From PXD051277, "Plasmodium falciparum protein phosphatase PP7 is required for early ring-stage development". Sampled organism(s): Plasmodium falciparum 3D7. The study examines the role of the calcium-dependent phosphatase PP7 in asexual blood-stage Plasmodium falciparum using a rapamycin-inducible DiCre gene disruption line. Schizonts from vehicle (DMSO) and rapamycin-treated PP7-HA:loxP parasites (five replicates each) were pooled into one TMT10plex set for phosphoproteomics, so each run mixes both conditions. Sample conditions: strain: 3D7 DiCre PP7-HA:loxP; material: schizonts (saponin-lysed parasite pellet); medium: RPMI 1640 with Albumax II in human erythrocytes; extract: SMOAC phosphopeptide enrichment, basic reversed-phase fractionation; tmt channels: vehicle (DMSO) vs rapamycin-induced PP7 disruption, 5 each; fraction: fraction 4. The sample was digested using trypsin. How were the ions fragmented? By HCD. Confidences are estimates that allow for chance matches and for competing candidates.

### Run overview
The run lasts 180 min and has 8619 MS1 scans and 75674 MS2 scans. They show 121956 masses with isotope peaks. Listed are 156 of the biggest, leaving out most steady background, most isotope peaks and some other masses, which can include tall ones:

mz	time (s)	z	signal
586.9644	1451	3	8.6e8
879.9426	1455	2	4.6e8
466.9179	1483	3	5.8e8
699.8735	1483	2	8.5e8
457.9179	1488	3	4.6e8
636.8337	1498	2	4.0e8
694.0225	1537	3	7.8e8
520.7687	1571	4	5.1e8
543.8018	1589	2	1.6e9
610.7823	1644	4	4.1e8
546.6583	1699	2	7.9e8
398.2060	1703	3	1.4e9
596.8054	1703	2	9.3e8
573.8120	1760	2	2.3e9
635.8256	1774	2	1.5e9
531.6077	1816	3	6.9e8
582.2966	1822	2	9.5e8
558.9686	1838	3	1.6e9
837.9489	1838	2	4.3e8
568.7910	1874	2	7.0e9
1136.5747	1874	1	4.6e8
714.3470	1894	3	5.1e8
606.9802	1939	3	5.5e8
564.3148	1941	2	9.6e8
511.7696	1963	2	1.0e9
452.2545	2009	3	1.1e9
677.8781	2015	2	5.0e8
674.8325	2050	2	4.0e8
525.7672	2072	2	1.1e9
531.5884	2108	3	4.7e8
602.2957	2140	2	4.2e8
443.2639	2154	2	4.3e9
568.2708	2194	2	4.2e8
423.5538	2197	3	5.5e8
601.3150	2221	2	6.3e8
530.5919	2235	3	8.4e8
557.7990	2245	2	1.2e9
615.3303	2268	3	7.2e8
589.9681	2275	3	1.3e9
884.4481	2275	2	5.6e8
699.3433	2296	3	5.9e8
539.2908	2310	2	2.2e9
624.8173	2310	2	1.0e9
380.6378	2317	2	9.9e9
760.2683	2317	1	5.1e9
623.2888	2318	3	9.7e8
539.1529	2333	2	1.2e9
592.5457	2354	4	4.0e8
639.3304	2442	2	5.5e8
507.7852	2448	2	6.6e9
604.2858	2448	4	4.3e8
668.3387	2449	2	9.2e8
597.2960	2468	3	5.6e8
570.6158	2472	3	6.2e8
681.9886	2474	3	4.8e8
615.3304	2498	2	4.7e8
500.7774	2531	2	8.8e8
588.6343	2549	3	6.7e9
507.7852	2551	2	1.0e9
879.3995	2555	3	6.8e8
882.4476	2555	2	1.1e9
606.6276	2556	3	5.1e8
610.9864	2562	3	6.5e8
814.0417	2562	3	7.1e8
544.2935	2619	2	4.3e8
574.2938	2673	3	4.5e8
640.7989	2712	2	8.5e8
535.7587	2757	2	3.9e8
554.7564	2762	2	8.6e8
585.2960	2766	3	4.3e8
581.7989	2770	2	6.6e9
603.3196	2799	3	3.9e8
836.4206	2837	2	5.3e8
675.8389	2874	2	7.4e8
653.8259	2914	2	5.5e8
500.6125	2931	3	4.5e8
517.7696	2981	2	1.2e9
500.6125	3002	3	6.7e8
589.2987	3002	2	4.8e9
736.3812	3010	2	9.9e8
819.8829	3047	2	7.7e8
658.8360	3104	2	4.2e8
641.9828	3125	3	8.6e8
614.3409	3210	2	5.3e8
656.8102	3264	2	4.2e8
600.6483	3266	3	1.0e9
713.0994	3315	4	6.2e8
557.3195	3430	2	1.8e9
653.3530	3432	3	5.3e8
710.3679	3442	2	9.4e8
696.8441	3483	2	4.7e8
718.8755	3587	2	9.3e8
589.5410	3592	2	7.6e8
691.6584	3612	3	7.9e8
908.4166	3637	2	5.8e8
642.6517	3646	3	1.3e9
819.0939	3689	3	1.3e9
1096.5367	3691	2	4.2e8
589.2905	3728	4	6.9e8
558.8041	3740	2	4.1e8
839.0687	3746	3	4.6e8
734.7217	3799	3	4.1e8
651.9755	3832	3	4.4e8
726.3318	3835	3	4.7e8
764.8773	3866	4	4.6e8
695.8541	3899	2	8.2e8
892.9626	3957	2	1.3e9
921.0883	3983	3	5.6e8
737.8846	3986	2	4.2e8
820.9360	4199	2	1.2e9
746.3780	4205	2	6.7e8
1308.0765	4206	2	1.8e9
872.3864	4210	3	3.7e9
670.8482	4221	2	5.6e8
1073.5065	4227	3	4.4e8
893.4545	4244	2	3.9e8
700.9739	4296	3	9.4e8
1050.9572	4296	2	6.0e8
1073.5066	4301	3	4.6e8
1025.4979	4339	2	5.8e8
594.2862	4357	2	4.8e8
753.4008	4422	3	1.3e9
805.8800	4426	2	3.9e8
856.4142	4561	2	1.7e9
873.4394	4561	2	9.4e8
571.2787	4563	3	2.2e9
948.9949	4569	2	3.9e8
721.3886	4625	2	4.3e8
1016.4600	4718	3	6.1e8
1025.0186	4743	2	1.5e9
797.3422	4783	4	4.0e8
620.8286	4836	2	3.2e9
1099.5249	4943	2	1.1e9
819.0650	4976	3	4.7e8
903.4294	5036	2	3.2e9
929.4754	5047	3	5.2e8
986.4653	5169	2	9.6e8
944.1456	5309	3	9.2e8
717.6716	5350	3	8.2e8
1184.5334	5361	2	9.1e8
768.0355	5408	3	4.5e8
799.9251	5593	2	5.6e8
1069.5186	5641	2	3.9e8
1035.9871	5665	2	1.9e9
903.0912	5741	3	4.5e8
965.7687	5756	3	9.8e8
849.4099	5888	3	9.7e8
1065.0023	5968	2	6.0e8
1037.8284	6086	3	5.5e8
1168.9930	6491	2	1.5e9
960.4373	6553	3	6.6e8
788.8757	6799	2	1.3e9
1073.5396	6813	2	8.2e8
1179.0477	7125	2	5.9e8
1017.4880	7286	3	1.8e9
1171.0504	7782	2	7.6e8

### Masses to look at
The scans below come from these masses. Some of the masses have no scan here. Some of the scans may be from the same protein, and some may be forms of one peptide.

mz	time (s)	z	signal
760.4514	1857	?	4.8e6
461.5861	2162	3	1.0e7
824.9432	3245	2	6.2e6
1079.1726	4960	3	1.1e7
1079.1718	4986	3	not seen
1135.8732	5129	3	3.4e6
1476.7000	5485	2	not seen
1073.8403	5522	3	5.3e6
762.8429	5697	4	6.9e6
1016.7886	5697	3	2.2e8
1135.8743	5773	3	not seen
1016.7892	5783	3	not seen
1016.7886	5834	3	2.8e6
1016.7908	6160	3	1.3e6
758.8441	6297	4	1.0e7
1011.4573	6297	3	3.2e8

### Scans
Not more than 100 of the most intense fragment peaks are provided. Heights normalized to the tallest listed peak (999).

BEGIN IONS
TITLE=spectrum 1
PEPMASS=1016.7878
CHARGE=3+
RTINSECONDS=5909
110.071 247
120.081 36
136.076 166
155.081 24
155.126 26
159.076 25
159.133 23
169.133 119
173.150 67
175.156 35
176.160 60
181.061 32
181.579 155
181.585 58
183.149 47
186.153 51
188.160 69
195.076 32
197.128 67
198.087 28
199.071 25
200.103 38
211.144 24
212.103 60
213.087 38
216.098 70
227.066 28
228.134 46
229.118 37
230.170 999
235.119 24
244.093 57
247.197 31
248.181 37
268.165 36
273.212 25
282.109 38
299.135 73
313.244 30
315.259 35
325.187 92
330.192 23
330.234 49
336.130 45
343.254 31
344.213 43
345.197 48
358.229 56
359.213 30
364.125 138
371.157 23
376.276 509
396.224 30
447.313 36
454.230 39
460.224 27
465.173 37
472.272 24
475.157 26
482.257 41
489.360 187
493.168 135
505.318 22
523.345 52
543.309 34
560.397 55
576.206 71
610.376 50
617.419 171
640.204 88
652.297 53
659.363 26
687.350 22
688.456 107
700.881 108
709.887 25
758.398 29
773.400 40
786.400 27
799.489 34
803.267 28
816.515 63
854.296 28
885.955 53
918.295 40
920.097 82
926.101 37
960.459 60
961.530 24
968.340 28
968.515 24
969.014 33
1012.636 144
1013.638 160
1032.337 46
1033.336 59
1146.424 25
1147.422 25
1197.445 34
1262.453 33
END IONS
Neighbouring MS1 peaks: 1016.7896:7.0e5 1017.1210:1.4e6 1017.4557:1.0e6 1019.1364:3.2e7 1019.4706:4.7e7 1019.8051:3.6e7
Peak annotations:
  230.170 whole tag
  376.276 y(1)
  110.071 immonium H
  489.360 y(2)
  617.419 y(4)
  136.076 immonium Y
  1013.638 y(8) M+1
  1012.636 y(8)
  364.125 b(3)-H3PO4
  493.168 b(4)-H3PO4
  688.456 y(5)
  325.187 int PVQ
  640.204 b(5)-H3PO4
  216.098 int GAS
  816.515 y(6)
  1033.336 b(8)-H3PO4 M+1
  244.093 int DAG
  560.397 y(3)
  1032.337 b(8)-H3PO4
  918.295 b(7)-H3PO4
  200.103 int AGA
  799.489 y(6)-NH3
  396.224 int PVQA
  198.087 int GAS-H2O
  803.267 b(6)-H3PO4
  227.066 b(2)-H3PO4
Peptide: [+42.0106]-S[+79.9663]DHEM[+15.9949]YDNIDAGASQTYPVQAGAIK[+229.1629] (confidence 95%)
From: Eukaryotic translation initiation factor 5A (PF3D7_1204300, Q8I603)

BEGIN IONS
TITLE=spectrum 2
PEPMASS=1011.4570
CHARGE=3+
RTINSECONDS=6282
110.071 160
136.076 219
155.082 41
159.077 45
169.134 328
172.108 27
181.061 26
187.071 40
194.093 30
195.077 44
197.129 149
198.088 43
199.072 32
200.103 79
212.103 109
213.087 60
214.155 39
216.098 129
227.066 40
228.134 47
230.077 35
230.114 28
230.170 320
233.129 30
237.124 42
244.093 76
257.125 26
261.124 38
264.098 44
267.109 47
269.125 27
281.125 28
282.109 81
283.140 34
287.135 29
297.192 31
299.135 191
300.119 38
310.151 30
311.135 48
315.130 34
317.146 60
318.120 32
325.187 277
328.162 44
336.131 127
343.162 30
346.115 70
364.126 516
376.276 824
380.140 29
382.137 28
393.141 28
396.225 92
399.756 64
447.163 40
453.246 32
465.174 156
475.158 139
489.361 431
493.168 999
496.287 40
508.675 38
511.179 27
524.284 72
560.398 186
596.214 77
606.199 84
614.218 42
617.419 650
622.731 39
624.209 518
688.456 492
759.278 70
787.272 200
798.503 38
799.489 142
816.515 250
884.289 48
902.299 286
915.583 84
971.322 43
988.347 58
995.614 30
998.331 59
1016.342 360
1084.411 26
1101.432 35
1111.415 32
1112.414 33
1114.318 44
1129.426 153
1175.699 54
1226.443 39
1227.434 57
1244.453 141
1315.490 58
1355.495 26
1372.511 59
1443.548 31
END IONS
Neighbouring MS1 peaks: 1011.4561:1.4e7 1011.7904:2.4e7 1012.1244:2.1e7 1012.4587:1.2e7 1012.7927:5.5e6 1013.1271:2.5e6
Compared with scan 1, the neutral mass is about 15.99 Da lighter. Shared peaks include scan 1's y(1), y(2), y(3), y(4), y(5) and y(6).
Peak annotations:
  493.168 b(4)-H3PO4
  376.276 y(1)
  617.419 y(4)
  624.209 b(5)-H3PO4
  364.126 b(3)-H3PO4
  688.456 y(5)
  489.361 y(2)
  1016.342 b(8)-H3PO4
  169.134 int PV-CO
  230.170 whole tag
  902.299 b(7)-H3PO4
  325.187 int PVQ
  816.515 y(6)
  136.076 immonium Y
  787.272 b(6)-H3PO4
  299.135 int SQT-H2O
  560.398 y(3)
  110.071 immonium H
  1129.426 b(9)-H3PO4
  197.129 int PV
  799.489 y(6)-NH3
  1244.453 b(10)-H3PO4
  216.098 int SQ
  212.103 int QT-H2O
  396.225 int PVQA
  915.583 y(7)
  200.103 int QA
  244.093 int DAG
  524.284 int PVQAGA
  317.146 int SQT
  1372.511 b(12)-H3PO4
  1315.490 b(11)-H3PO4
  1175.699 y(9)
  228.134 int NI
  267.109 int HE
  159.077 int AS
  328.162 int QAGA
  1114.318 b(8)
  198.088 int SQ-H2O
  227.066 b(2)-H3PO4
  187.071 int DA
  622.731 b(10)-H3PO4++
  508.675 b(8)-H3PO4++
  261.124 int YP
  230.077 int DN
  315.130 int DAGA
  453.246 int PVQAG
  1443.548 b(13)-H3PO4
  343.162 int DNI
  995.614 y(8)-NH3
  233.129 int YP-CO
  287.135 int ASQ
  393.141 int YDN
  382.137 int DHE
  230.114 int QT
  269.125 int ASQ-H2O
  172.108 int QA-CO
  257.125 int QAG
Peptide: [+42.0106]-S[+79.9663]DHEMYDNIDAGASQTYPVQAGAIK[+229.1629] (confidence 99%)
From: Eukaryotic translation initiation factor 5A (PF3D7_1204300, Q8I603)

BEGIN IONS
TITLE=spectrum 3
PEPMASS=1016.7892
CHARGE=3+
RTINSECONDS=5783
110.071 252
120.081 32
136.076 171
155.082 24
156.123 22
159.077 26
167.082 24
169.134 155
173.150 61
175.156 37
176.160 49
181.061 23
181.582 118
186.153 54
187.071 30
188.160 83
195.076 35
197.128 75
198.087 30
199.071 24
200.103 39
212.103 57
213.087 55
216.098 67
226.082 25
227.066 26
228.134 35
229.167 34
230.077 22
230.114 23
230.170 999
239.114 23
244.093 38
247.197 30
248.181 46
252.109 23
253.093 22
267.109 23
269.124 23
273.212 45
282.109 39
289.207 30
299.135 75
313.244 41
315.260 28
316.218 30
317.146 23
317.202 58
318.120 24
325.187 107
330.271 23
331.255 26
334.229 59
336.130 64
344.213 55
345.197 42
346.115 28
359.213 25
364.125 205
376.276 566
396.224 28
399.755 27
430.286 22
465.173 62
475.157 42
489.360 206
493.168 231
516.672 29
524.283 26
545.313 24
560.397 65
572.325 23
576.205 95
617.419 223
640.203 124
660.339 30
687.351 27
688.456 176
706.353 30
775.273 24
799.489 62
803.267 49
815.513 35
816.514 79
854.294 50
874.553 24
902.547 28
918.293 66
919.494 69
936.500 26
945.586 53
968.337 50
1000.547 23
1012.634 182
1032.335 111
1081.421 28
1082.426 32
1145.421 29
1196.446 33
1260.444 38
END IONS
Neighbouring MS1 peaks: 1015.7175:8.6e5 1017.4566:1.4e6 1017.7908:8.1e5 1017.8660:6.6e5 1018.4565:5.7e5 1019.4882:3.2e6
The same precursor as scan 1, but 2 min earlier. Recurring here: that scan's y(1), y(2), y(3), y(4), y(5), y(6) and y(8).
Peak annotations:
  230.170 whole tag
  376.276 y(1)
  110.071 immonium H
  493.168 b(4)-H3PO4
  617.419 y(4)
  489.360 y(2)
  364.125 b(3)-H3PO4
  1012.634 y(8)
  688.456 y(5)
  136.076 immonium Y
  169.134 int PV-CO
  640.203 b(5)-H3PO4
  1032.335 b(8)-H3PO4
  325.187 int PVQ
  816.514 y(6)
  197.128 int PV
  299.135 int SQT-H2O
  216.098 int SQ
  918.293 b(7)-H3PO4
  560.397 y(3)
  799.489 y(6)-NH3
  212.103 int QT-H2O
  803.267 b(6)-H3PO4
  200.103 int QA
  244.093 int DAG
  1260.444 b(10)-H3PO4
  228.134 int NI
  187.071 int DA
  198.087 int SQ-H2O
  1145.421 b(9)-H3PO4
  516.672 b(8)-H3PO4++
  396.224 int PVQA
  227.066 b(2)-H3PO4
  524.283 int PVQAGA
  159.077 int AS
  239.114 int HE-CO
  317.146 int SQT
  230.114 int QT
  267.109 int HE
  230.077 int DN
  253.093 int DH
Peptide: [+42.0106]-S[+79.9663]DHEM[+15.9949]YDNIDAGASQTYPVQAGAIK[+229.1629] (confidence 99%)
From: Eukaryotic translation initiation factor 5A (PF3D7_1204300, Q8I603)

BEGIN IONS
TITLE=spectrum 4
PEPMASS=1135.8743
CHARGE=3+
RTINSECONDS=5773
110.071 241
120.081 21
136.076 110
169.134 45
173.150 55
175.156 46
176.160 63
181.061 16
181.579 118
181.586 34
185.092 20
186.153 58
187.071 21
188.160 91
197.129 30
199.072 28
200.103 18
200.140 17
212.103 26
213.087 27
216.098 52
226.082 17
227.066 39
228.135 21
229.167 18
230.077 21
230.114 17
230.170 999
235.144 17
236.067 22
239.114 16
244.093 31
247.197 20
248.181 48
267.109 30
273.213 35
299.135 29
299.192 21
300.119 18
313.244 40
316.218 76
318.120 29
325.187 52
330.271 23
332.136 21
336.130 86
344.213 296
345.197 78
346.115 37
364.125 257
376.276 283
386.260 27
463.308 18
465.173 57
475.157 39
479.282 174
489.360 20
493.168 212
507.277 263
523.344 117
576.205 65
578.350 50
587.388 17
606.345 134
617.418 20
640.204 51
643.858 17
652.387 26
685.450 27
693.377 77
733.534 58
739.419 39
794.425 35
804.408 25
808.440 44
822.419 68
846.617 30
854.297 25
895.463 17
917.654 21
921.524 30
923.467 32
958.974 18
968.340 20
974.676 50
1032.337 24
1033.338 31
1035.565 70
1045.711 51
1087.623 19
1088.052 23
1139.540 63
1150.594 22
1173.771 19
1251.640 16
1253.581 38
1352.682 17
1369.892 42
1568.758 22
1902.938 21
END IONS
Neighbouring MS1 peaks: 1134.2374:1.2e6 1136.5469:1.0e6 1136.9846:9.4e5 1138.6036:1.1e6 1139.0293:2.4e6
Compared with scan 3, the neutral mass is about 357.26 Da heavier. Recurring here: scan 3's y(1). Shifted by that mass: scan 3's y(2) to 846.617 (y(3) here), y(3) to 917.654 (y(4) here), y(4) to 974.676 (y(5) here), y(5) to 1045.711 (y(6) here), y(6) to 1173.771 (y(7) here).
Peak annotations:
  230.170 whole tag
  376.276 y(1)
  364.125 b(3)-H3PO4
  110.071 immonium H
  493.168 b(4)-H3PO4
  136.076 immonium Y
  733.534 y(2)
  325.187 int PVQ
  216.098 int GAS
  1045.711 y(6)
  640.204 b(5)-H3PO4
  974.676 y(5)
  1369.892 y(9)
  227.066 b(2)-H3PO4
  244.093 int DAG
  1033.338 b(8)-H3PO4 M+1
  846.617 y(3)
  685.450 y(9)++
  1032.337 b(8)-H3PO4
  917.654 y(4)
  1173.771 y(7)
  200.103 int AGA
  587.388 y(7)++
Peptide: [+42.0106]-S[+79.9663]DHEM[+15.9949]YDNIDAGASQTYPVQAGAIK[+229.1629]K[+229.1629] (confidence 95%)
From: Eukaryotic translation initiation factor 5A (PF3D7_1204300, Q8I603)

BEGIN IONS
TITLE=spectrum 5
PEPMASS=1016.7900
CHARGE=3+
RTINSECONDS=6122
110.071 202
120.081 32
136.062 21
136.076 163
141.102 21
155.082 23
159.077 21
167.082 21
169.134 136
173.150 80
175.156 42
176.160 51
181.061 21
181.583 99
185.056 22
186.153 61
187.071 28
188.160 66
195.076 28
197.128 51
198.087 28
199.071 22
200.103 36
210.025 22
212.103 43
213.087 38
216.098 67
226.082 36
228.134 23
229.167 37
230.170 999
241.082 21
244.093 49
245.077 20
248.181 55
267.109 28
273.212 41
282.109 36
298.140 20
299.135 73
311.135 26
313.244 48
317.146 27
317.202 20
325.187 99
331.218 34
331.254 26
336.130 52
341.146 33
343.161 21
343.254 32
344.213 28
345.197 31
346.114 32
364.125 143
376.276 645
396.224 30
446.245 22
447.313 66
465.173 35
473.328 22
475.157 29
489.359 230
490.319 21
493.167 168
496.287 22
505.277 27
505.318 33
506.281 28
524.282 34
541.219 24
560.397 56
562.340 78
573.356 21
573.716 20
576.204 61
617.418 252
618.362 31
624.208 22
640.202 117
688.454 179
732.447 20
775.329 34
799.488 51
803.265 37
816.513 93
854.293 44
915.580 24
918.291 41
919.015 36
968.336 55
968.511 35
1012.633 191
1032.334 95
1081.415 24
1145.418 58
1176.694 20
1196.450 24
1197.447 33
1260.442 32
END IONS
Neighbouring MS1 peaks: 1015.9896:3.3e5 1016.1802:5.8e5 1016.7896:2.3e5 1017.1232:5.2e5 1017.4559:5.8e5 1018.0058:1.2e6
The same precursor as scan 3, but 6 min later. Shared peaks include scan 3's y(1), y(2), y(3), y(4), y(5), y(6) and y(8).
Peak annotations:
  230.170 whole tag
  376.276 y(1)
  617.418 y(4)
  489.359 y(2)
  110.071 immonium H
  1012.633 y(8)
  688.454 y(5)
  493.167 b(4)-H3PO4
  136.076 immonium Y
  364.125 b(3)-H3PO4
  169.134 int PV-CO
  640.202 b(5)-H3PO4
  325.187 int PVQ
  1032.334 b(8)-H3PO4
  816.513 y(6)
  299.135 int SQT-H2O
  216.098 int SQ
  1145.418 b(9)-H3PO4
  560.397 y(3)
  197.128 int PV
  799.488 y(6)-NH3
  244.093 int DAG
  918.291 b(7)-H3PO4
  803.265 b(6)-H3PO4
  200.103 int QA
  524.282 int PVQAGA
  1260.442 b(10)-H3PO4
  396.224 int PVQA
  198.087 int SQ-H2O
  187.071 int DA
  267.109 int HE
  317.146 int SQT
  915.580 y(7)
  228.134 int NI
  343.161 int DNI
  159.077 int AS
Peptide: [+42.0106]-S[+79.9663]DHEM[+15.9949]YDNIDAGASQTYPVQAGAIK[+229.1629] (confidence 98%)
From: Eukaryotic translation initiation factor 5A (PF3D7_1204300, Q8I603)

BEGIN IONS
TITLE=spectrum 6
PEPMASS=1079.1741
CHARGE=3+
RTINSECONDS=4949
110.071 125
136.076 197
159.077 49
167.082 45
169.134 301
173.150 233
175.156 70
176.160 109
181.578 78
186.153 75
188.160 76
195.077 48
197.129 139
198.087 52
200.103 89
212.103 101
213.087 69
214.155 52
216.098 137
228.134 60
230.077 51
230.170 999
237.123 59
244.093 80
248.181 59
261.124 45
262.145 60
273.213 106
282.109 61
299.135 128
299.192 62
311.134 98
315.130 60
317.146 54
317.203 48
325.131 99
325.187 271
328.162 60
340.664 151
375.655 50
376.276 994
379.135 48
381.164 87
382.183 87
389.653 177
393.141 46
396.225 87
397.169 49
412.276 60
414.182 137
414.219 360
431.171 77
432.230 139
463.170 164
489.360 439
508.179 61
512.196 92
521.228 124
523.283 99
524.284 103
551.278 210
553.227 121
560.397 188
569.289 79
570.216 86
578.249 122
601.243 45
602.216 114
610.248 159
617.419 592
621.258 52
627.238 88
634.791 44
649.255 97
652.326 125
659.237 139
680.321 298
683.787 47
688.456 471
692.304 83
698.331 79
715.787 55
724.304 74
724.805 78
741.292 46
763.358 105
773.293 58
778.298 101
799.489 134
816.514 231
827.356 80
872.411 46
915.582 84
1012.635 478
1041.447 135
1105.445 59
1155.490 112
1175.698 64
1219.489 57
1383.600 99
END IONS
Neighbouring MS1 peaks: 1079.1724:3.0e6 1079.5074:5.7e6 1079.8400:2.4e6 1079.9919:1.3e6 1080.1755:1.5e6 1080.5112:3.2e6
Against scan 5, the neutral mass is about 187.15 Da heavier. The peaks in common include scan 5's y(1), y(2), y(3), y(4), y(5), y(6), y(7) and y(8).
Peak annotations:
  230.170 whole tag
  376.276 y(1)
  617.419 y(4)
  1012.635 y(8)
  688.456 y(5)
  489.360 y(2)
  414.219 b(2)-H3PO4
  169.134 int PV-CO
  680.321 b(4)-H3PO4
  325.187 int PVQ
  816.514 y(6)
  551.278 b(3)-H3PO4
  136.076 immonium Y
  560.397 y(3)
  389.653 b(4)++
  463.170 b(5)++
  610.248 b(8)-H3PO4++
  340.664 b(4)-H3PO4++
  197.129 int PV
  659.237 b(8)++
  216.098 int SQ
  414.182 b(5)-H3PO4++
  799.489 y(6)-NH3
  299.135 int SQT-H2O
  110.071 immonium H
  553.227 b(7)-H3PO4++
  602.216 b(7)++
  524.284 int PVQAGA
  778.298 b(4)
  325.131 b(3)++
  649.255 b(3)
  512.196 b(2)
  200.103 int QA
  396.225 int PVQA
  915.582 y(7)
  827.356 b(5)-H3PO4
  244.093 int DAG
  724.805 b(10)-H3PO4++ M+1
  724.304 b(10)-H3PO4++
  1175.698 y(9)
  315.130 int DAGA
  228.134 int NI
  328.162 int QAGA
  1105.445 b(7)-H3PO4
  773.293 b(10)++
  1219.489 b(8)-H3PO4
  317.146 int SQT
  621.258 a(3)
  198.087 int SQ-H2O
  230.077 int DN
  397.169 b(1)
  159.077 int AS
  393.141 int YDN
  261.124 int YP
Peptide: [+229.1629]-S[+79.9663]DHEM[+15.9949]YDNIDAGASQTYPVQAGAIK[+229.1629] (confidence 99%)
From: Eukaryotic translation initiation factor 5A (PF3D7_1204300, Q8I603)

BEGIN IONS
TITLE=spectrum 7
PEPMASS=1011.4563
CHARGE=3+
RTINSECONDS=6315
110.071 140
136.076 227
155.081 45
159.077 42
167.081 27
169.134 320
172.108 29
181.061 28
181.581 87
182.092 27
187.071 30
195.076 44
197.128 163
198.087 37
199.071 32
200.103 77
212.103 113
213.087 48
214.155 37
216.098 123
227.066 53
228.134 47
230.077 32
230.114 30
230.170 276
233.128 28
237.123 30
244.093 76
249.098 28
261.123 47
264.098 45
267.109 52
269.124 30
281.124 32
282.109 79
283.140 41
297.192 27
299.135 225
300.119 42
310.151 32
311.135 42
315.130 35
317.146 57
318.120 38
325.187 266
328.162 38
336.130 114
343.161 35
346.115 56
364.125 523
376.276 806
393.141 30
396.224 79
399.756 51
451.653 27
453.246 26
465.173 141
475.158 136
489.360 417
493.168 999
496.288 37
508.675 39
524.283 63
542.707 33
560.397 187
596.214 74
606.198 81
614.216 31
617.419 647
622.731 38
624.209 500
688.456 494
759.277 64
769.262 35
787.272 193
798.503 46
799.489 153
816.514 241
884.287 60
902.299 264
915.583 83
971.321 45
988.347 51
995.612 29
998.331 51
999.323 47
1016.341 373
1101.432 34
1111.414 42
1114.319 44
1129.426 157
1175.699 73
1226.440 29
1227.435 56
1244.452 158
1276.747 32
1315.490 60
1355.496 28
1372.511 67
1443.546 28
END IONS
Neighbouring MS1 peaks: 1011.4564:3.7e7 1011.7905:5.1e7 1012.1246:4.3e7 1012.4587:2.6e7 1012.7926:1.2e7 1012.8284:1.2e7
Same precursor as scan 2. Shared peaks include that scan's y(1), y(2), y(3), y(4), y(5), y(6), y(7) and y(9).
Peak annotations:
  493.168 b(4)-H3PO4
  376.276 y(1)
  617.419 y(4)
  364.125 b(3)-H3PO4
  624.209 b(5)-H3PO4
  688.456 y(5)
  489.360 y(2)
  1016.341 b(8)-H3PO4
  169.134 int PV-CO
  230.170 whole tag
  325.187 int PVQ
  902.299 b(7)-H3PO4
  816.514 y(6)
  136.076 immonium Y
  299.135 int SQT-H2O
  787.272 b(6)-H3PO4
  560.397 y(3)
  197.128 int PV
  1244.452 b(10)-H3PO4
  1129.426 b(9)-H3PO4
  799.489 y(6)-NH3
  110.071 immonium H
  216.098 int SQ
  212.103 int QT-H2O
  915.583 y(7)
  396.224 int PVQA
  200.103 int QA
  244.093 int DAG
  1175.699 y(9)
  1372.511 b(12)-H3PO4
  524.283 int PVQAGA
  1315.490 b(11)-H3PO4
  317.146 int SQT
  227.066 b(2)-H3PO4
  267.109 int HE
  261.123 int YP
  228.134 int NI
  1114.319 b(8)
  159.077 int AS
  508.675 b(8)-H3PO4++
  328.162 int QAGA
  622.731 b(10)-H3PO4++
  198.087 int SQ-H2O
  315.130 int DAGA
  343.161 int DNI
  230.077 int DN
  1276.747 y(10)
  230.114 int QT
  393.141 int YDN
  187.071 int DA
  995.612 y(8)-NH3
  172.108 int QA-CO
  1443.546 b(13)-H3PO4
  233.128 int YP-CO
  249.098 int HE-H2O
  451.653 b(7)-H3PO4++
  453.246 int PVQAG
Peptide: [+42.0106]-S[+79.9663]DHEMYDNIDAGASQTYPVQAGAIK[+229.1629] (confidence 99%)
From: Eukaryotic translation initiation factor 5A (PF3D7_1204300, Q8I603)

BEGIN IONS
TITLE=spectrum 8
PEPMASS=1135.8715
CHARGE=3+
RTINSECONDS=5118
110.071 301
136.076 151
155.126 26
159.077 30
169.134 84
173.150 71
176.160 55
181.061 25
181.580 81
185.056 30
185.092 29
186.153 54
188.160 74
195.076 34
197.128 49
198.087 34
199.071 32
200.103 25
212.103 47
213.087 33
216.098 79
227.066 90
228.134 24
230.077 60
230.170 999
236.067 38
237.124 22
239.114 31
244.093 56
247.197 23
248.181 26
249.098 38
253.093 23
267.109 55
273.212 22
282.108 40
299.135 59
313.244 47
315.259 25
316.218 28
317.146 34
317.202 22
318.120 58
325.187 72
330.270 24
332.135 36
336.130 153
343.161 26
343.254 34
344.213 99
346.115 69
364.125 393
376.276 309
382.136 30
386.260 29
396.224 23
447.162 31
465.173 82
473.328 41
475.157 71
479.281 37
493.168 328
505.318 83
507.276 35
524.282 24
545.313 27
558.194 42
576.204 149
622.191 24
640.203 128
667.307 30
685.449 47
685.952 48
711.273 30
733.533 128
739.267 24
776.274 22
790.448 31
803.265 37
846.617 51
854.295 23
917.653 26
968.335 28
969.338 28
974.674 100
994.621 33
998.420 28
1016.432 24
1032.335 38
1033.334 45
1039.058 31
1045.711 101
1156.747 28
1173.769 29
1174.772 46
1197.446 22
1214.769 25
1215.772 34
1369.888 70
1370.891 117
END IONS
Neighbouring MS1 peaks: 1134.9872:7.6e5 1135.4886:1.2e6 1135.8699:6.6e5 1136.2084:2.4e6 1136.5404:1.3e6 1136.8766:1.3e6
Same precursor as scan 4, but 11 min earlier. The peaks in common include scan 4's y(2), y(3), y(4), y(5), y(6), y(7), y(9) and y(9)++.
Peak annotations:
  230.170 whole tag
  364.125 b(3)-H3PO4
  493.168 b(4)-H3PO4
  376.276 y(1)
  110.071 immonium H
  136.076 immonium Y
  640.203 b(5)-H3PO4
  733.533 y(2)
  1045.711 y(6)
  974.674 y(5)
  227.066 b(2)-H3PO4
  216.098 int GAS
  325.187 int PVQ
  1369.888 y(9)
  299.135 int SQT-H2O
  244.093 int DAG
  846.617 y(3)
  685.952 y(9)++ M+1
  685.449 y(9)++
  1033.334 b(8)-H3PO4 M+1
  1032.335 b(8)-H3PO4
  803.265 b(6)-H3PO4
  198.087 int GAS-H2O
  317.146 int SQT
  382.136 int DHE
  1173.769 y(7)
  1156.747 y(7)-NH3
  917.653 y(4)
  343.161 int DNI
  200.103 int AGA
  524.282 int PVQAGA
  396.224 int PVQA
Peptide: [+42.0106]-S[+79.9663]DHEM[+15.9949]YDNIDAGASQTYPVQAGAIK[+229.1629]K[+229.1629] (confidence 85%) / [+42.0106]-SDHEM[+15.9949]YDNIDAGASQT[+79.9663]YPVQAGAIK[+229.1629]K[+229.1629] (confidence 5%) / [+42.0106]-SDHEM[+15.9949]YDNIDAGAS[+79.9663]QTYPVQAGAIK[+229.1629]K[+229.1629] (confidence 5%)
Same sequence; the site is what is uncertain.
From: Eukaryotic translation initiation factor 5A (PF3D7_1204300, Q8I603)

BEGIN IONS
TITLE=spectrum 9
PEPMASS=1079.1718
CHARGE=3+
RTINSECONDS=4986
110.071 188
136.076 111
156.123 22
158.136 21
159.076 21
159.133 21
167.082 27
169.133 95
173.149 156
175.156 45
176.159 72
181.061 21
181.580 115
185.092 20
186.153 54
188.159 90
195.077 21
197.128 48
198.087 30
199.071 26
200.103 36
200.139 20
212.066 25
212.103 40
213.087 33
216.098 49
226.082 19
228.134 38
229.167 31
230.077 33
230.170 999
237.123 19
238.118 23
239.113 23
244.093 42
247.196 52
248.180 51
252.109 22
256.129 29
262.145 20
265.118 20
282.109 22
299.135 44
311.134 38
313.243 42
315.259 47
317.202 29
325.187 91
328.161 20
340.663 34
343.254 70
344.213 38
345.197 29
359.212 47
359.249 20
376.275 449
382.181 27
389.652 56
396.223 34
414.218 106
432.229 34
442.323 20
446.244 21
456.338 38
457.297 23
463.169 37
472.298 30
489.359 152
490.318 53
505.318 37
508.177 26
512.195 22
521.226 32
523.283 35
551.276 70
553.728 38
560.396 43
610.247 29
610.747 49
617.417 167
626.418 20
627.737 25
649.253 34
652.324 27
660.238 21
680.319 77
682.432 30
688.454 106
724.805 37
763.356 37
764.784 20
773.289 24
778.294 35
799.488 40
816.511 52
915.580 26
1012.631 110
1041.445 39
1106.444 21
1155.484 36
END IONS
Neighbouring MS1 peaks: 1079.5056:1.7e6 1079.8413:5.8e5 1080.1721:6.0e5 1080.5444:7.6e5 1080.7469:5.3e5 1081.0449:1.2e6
Same precursor as scan 6. Recurring here: that scan's y(1), y(2), y(3), y(4), y(5), y(6), y(7) and y(8).
Peak annotations:
  230.170 whole tag
  376.275 y(1)
  110.071 immonium H
  617.417 y(4)
  489.359 y(2)
  136.076 immonium Y
  1012.631 y(8)
  688.454 y(5)
  414.218 b(2)-H3PO4
  325.187 int PVQ
  680.319 b(4)-H3PO4
  551.276 b(3)-H3PO4
  389.652 b(4)++
  816.511 y(6)
  216.098 int GAS
  560.396 y(3)
  244.093 int DAG
  799.488 y(6)-NH3
  463.169 b(5)++
  200.103 int AGA
  778.294 b(4)
  396.223 int PVQA
  340.663 b(4)-H3PO4++
  649.253 b(3)
  198.087 int GAS-H2O
  610.247 b(8)-H3PO4++
  915.580 y(7)
  773.289 b(10)++
  512.195 b(2)
  359.249 y(1)-NH3
  764.784 b(10)-NH3++
  328.161 int QAGA
Peptide: [+229.1629]-S[+79.9663]DHEM[+15.9949]YDNIDAGASQTYPVQAGAIK[+229.1629] (confidence 98%)
From: Eukaryotic translation initiation factor 5A (PF3D7_1204300, Q8I603)

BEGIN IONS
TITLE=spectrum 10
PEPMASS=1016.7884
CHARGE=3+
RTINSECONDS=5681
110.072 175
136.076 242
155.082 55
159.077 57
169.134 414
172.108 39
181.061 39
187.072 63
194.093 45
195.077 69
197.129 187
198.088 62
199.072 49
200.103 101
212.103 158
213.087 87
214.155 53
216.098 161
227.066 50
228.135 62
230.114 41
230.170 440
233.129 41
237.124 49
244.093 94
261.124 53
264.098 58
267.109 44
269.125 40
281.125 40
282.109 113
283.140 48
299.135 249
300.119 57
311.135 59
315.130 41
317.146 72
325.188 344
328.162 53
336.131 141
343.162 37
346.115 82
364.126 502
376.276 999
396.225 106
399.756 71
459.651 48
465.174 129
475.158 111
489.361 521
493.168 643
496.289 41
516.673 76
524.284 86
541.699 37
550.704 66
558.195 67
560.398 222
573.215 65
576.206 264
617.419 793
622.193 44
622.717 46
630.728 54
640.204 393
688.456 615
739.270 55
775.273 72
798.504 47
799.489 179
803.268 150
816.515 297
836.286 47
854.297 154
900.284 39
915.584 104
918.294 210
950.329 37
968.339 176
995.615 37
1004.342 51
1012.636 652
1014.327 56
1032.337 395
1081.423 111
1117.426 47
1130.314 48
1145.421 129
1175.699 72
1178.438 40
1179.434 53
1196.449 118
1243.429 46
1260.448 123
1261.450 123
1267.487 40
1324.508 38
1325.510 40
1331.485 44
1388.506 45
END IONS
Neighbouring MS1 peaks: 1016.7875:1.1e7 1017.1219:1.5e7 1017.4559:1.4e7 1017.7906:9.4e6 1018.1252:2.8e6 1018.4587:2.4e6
The same precursor as scan 1, but 4 min earlier. Shared peaks include scan 1's y(1), y(2), y(3), y(4), y(5), y(6) and y(8).
Peak annotations:
  376.276 y(1)
  617.419 y(4)
  1012.636 y(8)
  493.168 b(4)-H3PO4
  688.456 y(5)
  489.361 y(2)
  364.126 b(3)-H3PO4
  230.170 whole tag
  169.134 int PV-CO
  1032.337 b(8)-H3PO4
  640.204 b(5)-H3PO4
  325.188 int PVQ
  816.515 y(6)
  299.135 int SQT-H2O
  136.076 immonium Y
  560.398 y(3)
  918.294 b(7)-H3PO4
  197.129 int PV
  799.489 y(6)-NH3
  110.072 immonium H
  216.098 int SQ
  212.103 int QT-H2O
  803.268 b(6)-H3PO4
  1145.421 b(9)-H3PO4
  1261.450 b(10)-H3PO4 M+1
  1260.448 b(10)-H3PO4
  396.225 int PVQA
  915.584 y(7)
  200.103 int QA
  244.093 int DAG
  524.284 int PVQAGA
  516.673 b(8)-H3PO4++
  1175.699 y(9)
  317.146 int SQT
  573.215 b(9)-H3PO4++
  187.072 int DA
  228.135 int NI
  198.088 int SQ-H2O
  159.077 int AS
  630.728 b(10)-H3PO4++
  328.162 int QAGA
  261.124 int YP
  227.066 b(2)-H3PO4
  459.651 b(7)-H3PO4++
  1130.314 b(8)
  1388.506 b(12)-H3PO4
  1331.485 b(11)-H3PO4
  267.109 int HE
  233.129 int YP-CO
  315.130 int DAGA
  230.114 int QT
  172.108 int QA-CO
  343.162 int DNI
  995.615 y(8)-NH3
Peptide: [+42.0106]-S[+79.9663]DHEM[+15.9949]YDNIDAGASQTYPVQAGAIK[+229.1629] (confidence 99%)
From: Eukaryotic translation initiation factor 5A (PF3D7_1204300, Q8I603)

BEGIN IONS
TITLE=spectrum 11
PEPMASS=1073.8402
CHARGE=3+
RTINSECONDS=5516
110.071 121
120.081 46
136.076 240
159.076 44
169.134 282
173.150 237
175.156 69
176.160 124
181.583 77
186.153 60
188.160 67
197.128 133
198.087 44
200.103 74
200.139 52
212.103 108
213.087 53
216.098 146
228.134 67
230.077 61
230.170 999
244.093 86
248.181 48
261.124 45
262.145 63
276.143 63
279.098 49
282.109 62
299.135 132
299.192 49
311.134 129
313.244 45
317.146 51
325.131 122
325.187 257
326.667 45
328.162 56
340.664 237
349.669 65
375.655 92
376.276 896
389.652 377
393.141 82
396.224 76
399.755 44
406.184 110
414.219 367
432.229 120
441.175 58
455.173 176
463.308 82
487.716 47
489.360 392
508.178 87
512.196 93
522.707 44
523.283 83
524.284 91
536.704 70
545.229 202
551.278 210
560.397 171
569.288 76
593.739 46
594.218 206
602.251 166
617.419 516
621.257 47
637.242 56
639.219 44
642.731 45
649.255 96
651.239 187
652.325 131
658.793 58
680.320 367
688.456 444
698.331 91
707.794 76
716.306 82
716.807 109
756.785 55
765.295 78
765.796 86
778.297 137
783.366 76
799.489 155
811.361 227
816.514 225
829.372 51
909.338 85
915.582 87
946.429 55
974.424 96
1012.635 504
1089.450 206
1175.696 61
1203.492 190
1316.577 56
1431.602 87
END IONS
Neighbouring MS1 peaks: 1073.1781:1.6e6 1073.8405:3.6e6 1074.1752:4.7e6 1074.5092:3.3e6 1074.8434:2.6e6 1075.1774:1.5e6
Against scan 9, the neutral mass is about 15.99 Da lighter. Shared peaks include that scan's y(1), y(2), y(3), y(4), y(5), y(6), y(7) and y(8). Moved by the same mass, divided by the ion's charge: scan 9's b(5)++ to 455.173, b(10)++ to 765.295.
Peak annotations:
  230.170 whole tag
  376.276 y(1)
  617.419 y(4)
  1012.635 y(8)
  688.456 y(5)
  489.360 y(2)
  389.652 b(4)++
  414.219 b(2)-H3PO4
  680.320 b(4)-H3PO4
  169.134 int PV-CO
  325.187 int PVQ
  136.076 immonium Y
  340.664 b(4)-H3PO4++
  811.361 b(5)-H3PO4
  816.514 y(6)
  551.278 b(3)-H3PO4
  1089.450 b(7)-H3PO4
  594.218 b(7)++
  545.229 b(7)-H3PO4++
  1203.492 b(8)-H3PO4
  651.239 b(8)++
  455.173 b(5)++
  560.397 y(3)
  602.251 b(8)-H3PO4++
  799.489 y(6)-NH3
  216.098 int SQ
  778.297 b(4)
  197.128 int PV
  299.135 int SQT-H2O
  325.131 b(3)++
  110.071 immonium H
  406.184 b(5)-H3PO4++
  716.807 b(10)-H3PO4++ M+1
  974.424 b(6)-H3PO4
  649.255 b(3)
  512.196 b(2)
  524.284 int PVQAGA
  915.582 y(7)
  1431.602 b(10)-H3PO4
  244.093 int DAG
  765.796 b(10)++ M+1
  909.338 b(5)
  716.306 b(10)-H3PO4++
  393.141 int YDN
  765.295 b(10)++
  396.224 int PVQA
  200.103 int QA
  536.704 b(6)++
  228.134 int NI
  276.143 b(3)-H3PO4++
  230.077 int DN
  1175.696 y(9)
  658.793 b(9)-H3PO4++
  328.162 int QAGA
  1316.577 b(9)-H3PO4
  756.785 b(10)-NH3++
  200.139 int NI-CO
  317.146 int SQT
  279.098 int YD
  621.257 a(3)
  487.716 b(6)-H3PO4++
  642.731 b(8)-NH3++
  261.124 int YP
  159.076 int AS
  198.087 int SQ-H2O
Peptide: [+229.1629]-S[+79.9663]DHEMYDNIDAGASQTYPVQAGAIK[+229.1629] (confidence 99%)
From: Eukaryotic translation initiation factor 5A (PF3D7_1204300, Q8I603)

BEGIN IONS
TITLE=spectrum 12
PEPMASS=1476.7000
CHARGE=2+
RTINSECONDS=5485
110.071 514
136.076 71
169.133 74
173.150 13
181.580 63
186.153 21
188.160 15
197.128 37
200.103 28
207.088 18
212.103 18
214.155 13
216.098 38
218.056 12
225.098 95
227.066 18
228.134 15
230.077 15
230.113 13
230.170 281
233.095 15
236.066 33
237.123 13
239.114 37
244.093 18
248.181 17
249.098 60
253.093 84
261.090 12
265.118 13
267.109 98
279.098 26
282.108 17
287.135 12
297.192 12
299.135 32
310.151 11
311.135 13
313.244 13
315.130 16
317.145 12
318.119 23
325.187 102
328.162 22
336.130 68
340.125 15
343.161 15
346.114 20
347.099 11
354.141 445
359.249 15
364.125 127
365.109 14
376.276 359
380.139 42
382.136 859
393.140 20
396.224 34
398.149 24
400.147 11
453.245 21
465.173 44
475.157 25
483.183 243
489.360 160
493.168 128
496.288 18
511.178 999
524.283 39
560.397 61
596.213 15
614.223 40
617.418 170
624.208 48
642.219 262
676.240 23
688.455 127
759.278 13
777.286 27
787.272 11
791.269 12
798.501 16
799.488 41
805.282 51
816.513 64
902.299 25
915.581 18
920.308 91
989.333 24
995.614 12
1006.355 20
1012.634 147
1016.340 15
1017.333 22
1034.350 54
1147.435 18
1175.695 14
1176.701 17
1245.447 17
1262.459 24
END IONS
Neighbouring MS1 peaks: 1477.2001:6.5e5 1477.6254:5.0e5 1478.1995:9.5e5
Compared with scan 7, the neutral mass is about 79.96 Da lighter. Recurring here: scan 7's y(1), y(2), y(3), y(4), y(5), y(6), y(7) and y(9). Shifted by that mass: that scan's b(8) to 1034.350.
Peak annotations:
  511.178 b(4)
  382.136 b(3)
  110.071 immonium H
  354.141 a(3)
  376.276 y(1)
  230.170 whole tag
  642.219 b(5)
  483.183 a(4)
  617.418 y(4)
  489.360 y(2)
  1012.634 y(8)
  493.168 b(4)-H2O
  688.455 y(5)
  364.125 b(3)-H2O
  325.187 int PVQ
  267.109 int HE
  225.098 int DH-CO
  920.308 b(7)
  253.093 int DH
  169.133 int PV-CO
  136.076 immonium Y
  816.513 y(6)
  560.397 y(3)
  249.098 int HE-H2O
  1034.350 b(8)
  805.282 b(6)
  624.208 b(5)-H2O
  380.139 int HEM-H2O
  799.488 y(6)-NH3
  614.223 a(5)
  524.283 int PVQAGA
  216.098 int SQ
  197.128 int PV
  239.114 int HE-CO
  396.224 int PVQA
  299.135 int SQT-H2O
  200.103 int QA
  777.286 a(6)
  279.098 int YD
  902.299 b(7)-H2O
  1262.459 b(10)
  398.149 int HEM
  328.162 int QAGA
  1017.333 b(8)-NH3
  453.245 int PVQAG
  1006.355 a(8)
  393.140 int YDN
  244.093 int DAG
  212.103 int QT-H2O
  915.581 y(7)
  227.066 b(2)-H2O
  1147.435 b(9)
  1245.447 b(10)-NH3
  1176.701 y(9) M+1
  315.130 int DAGA
  233.095 int EM-CO
  343.161 int DNI
  1016.340 b(8)-H2O
  230.077 int DN
  228.134 int NI
  359.249 y(1)-NH3
  1175.695 y(9)
  230.113 int QT
  237.123 int TY-CO
  265.118 int TY
  287.135 int ASQ
  995.614 y(8)-NH3
  261.090 int EM
  317.145 int SQT
  787.272 b(6)-H2O
Peptide: [+42.0106]-SDHEMYDNIDAGASQTYPVQAGAIK[+229.1629] (confidence 99%)
From: Eukaryotic translation initiation factor 5A (PF3D7_1204300, Q8I603)

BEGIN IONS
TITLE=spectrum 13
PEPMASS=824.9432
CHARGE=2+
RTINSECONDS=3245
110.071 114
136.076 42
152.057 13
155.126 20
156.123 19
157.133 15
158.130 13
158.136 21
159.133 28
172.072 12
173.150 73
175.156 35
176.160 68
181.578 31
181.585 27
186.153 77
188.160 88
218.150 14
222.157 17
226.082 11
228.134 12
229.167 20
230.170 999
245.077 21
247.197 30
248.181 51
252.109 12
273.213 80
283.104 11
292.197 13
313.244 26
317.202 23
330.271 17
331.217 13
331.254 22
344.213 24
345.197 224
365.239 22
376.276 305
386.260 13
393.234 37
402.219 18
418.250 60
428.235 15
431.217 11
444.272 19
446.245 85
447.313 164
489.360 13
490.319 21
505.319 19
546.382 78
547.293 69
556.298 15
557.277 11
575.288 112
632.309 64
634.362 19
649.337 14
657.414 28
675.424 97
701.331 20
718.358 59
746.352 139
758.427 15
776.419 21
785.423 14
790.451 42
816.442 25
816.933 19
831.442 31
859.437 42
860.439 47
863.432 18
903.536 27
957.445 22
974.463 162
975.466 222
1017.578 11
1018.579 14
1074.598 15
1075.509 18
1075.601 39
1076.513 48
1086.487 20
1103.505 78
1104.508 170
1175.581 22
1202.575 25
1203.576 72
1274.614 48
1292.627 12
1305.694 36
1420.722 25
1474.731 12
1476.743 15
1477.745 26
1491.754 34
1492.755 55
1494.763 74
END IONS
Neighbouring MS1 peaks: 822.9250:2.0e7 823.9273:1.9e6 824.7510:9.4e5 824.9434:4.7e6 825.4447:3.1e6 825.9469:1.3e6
Peak annotations:
  230.170 whole tag
  376.276 y(1)
  345.197 b(1)
  447.313 y(2)
  974.463 b(7)
  746.352 b(5)
  575.288 b(3)
  675.424 y(4)
  446.245 b(2)
  1103.505 b(8)
  546.382 y(3)
  547.293 a(3)
  632.309 b(4)
  418.250 a(2)
  718.358 a(5)
  859.437 b(6)
  790.451 y(5)
  831.442 a(6)
  657.414 y(4)-H2O
  903.536 y(6)
  1202.575 b(9)
  317.202 a(1)
  957.445 b(7)-NH3
  1086.487 b(8)-NH3
  1075.509 a(8)
  428.235 b(2)-H2O
  1074.598 y(8)
  1018.579 y(7) M+1
  557.277 b(3)-H2O
  1017.578 y(7)
Peptide: [+229.1629]-DTEGNLDEVAK[+229.1629] (confidence 99%)
From: Eukaryotic translation initiation factor 5A (PF3D7_1204300, Q8I603)

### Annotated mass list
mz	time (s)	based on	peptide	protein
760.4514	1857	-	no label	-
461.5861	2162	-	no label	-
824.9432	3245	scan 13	[+229.1629]-DTEGNLDEVAK[+229.1629]	Eukaryotic translation initiation factor 5A (Q8I603)
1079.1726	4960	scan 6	[+229.1629]-S[+79.9663]DHEM[+15.9949]YDNIDAGASQTYPVQAGAIK[+229.1629]	Eukaryotic translation initiation factor 5A (Q8I603)
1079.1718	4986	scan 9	[+229.1629]-S[+79.9663]DHEM[+15.9949]YDNIDAGASQTYPVQAGAIK[+229.1629]	Eukaryotic translation initiation factor 5A (Q8I603)
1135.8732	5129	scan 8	[+42.0106]-S[+79.9663]DHEM[+15.9949]YDNIDAGASQTYPVQAGAIK[+229.1629]K[+229.1629] (site uncertain)	Eukaryotic translation initiation factor 5A (Q8I603)
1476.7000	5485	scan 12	[+42.0106]-SDHEMYDNIDAGASQTYPVQAGAIK[+229.1629]	Eukaryotic translation initiation factor 5A (Q8I603)
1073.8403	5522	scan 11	[+229.1629]-S[+79.9663]DHEMYDNIDAGASQTYPVQAGAIK[+229.1629]	Eukaryotic translation initiation factor 5A (Q8I603)
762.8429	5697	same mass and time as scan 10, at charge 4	[+42.0106]-S[+79.9663]DHEM[+15.9949]YDNIDAGASQTYPVQAGAIK[+229.1629]	Eukaryotic translation initiation factor 5A (Q8I603)
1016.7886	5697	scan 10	[+42.0106]-S[+79.9663]DHEM[+15.9949]YDNIDAGASQTYPVQAGAIK[+229.1629]	Eukaryotic translation initiation factor 5A (Q8I603)
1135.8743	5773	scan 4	[+42.0106]-S[+79.9663]DHEM[+15.9949]YDNIDAGASQTYPVQAGAIK[+229.1629]K[+229.1629]	Eukaryotic translation initiation factor 5A (Q8I603)
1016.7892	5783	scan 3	[+42.0106]-S[+79.9663]DHEM[+15.9949]YDNIDAGASQTYPVQAGAIK[+229.1629]	Eukaryotic translation initiation factor 5A (Q8I603)
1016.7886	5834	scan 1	[+42.0106]-S[+79.9663]DHEM[+15.9949]YDNIDAGASQTYPVQAGAIK[+229.1629]	Eukaryotic translation initiation factor 5A (Q8I603)
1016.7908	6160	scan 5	[+42.0106]-S[+79.9663]DHEM[+15.9949]YDNIDAGASQTYPVQAGAIK[+229.1629]	Eukaryotic translation initiation factor 5A (Q8I603)
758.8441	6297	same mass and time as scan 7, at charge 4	[+42.0106]-S[+79.9663]DHEMYDNIDAGASQTYPVQAGAIK[+229.1629]	Eukaryotic translation initiation factor 5A (Q8I603)
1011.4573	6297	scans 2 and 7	[+42.0106]-S[+79.9663]DHEMYDNIDAGASQTYPVQAGAIK[+229.1629]	Eukaryotic translation initiation factor 5A (Q8I603)

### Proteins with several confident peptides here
- Scans 1, 2, 3, 4, 5, 6, 7, 8, 9, 10, 11, 12 and 13: 3 peptides of Eukaryotic translation initiation factor 5A (PF3D7_1204300, Q8I603). These scans cover residues 2-27 and 118-128 of its 161 residues.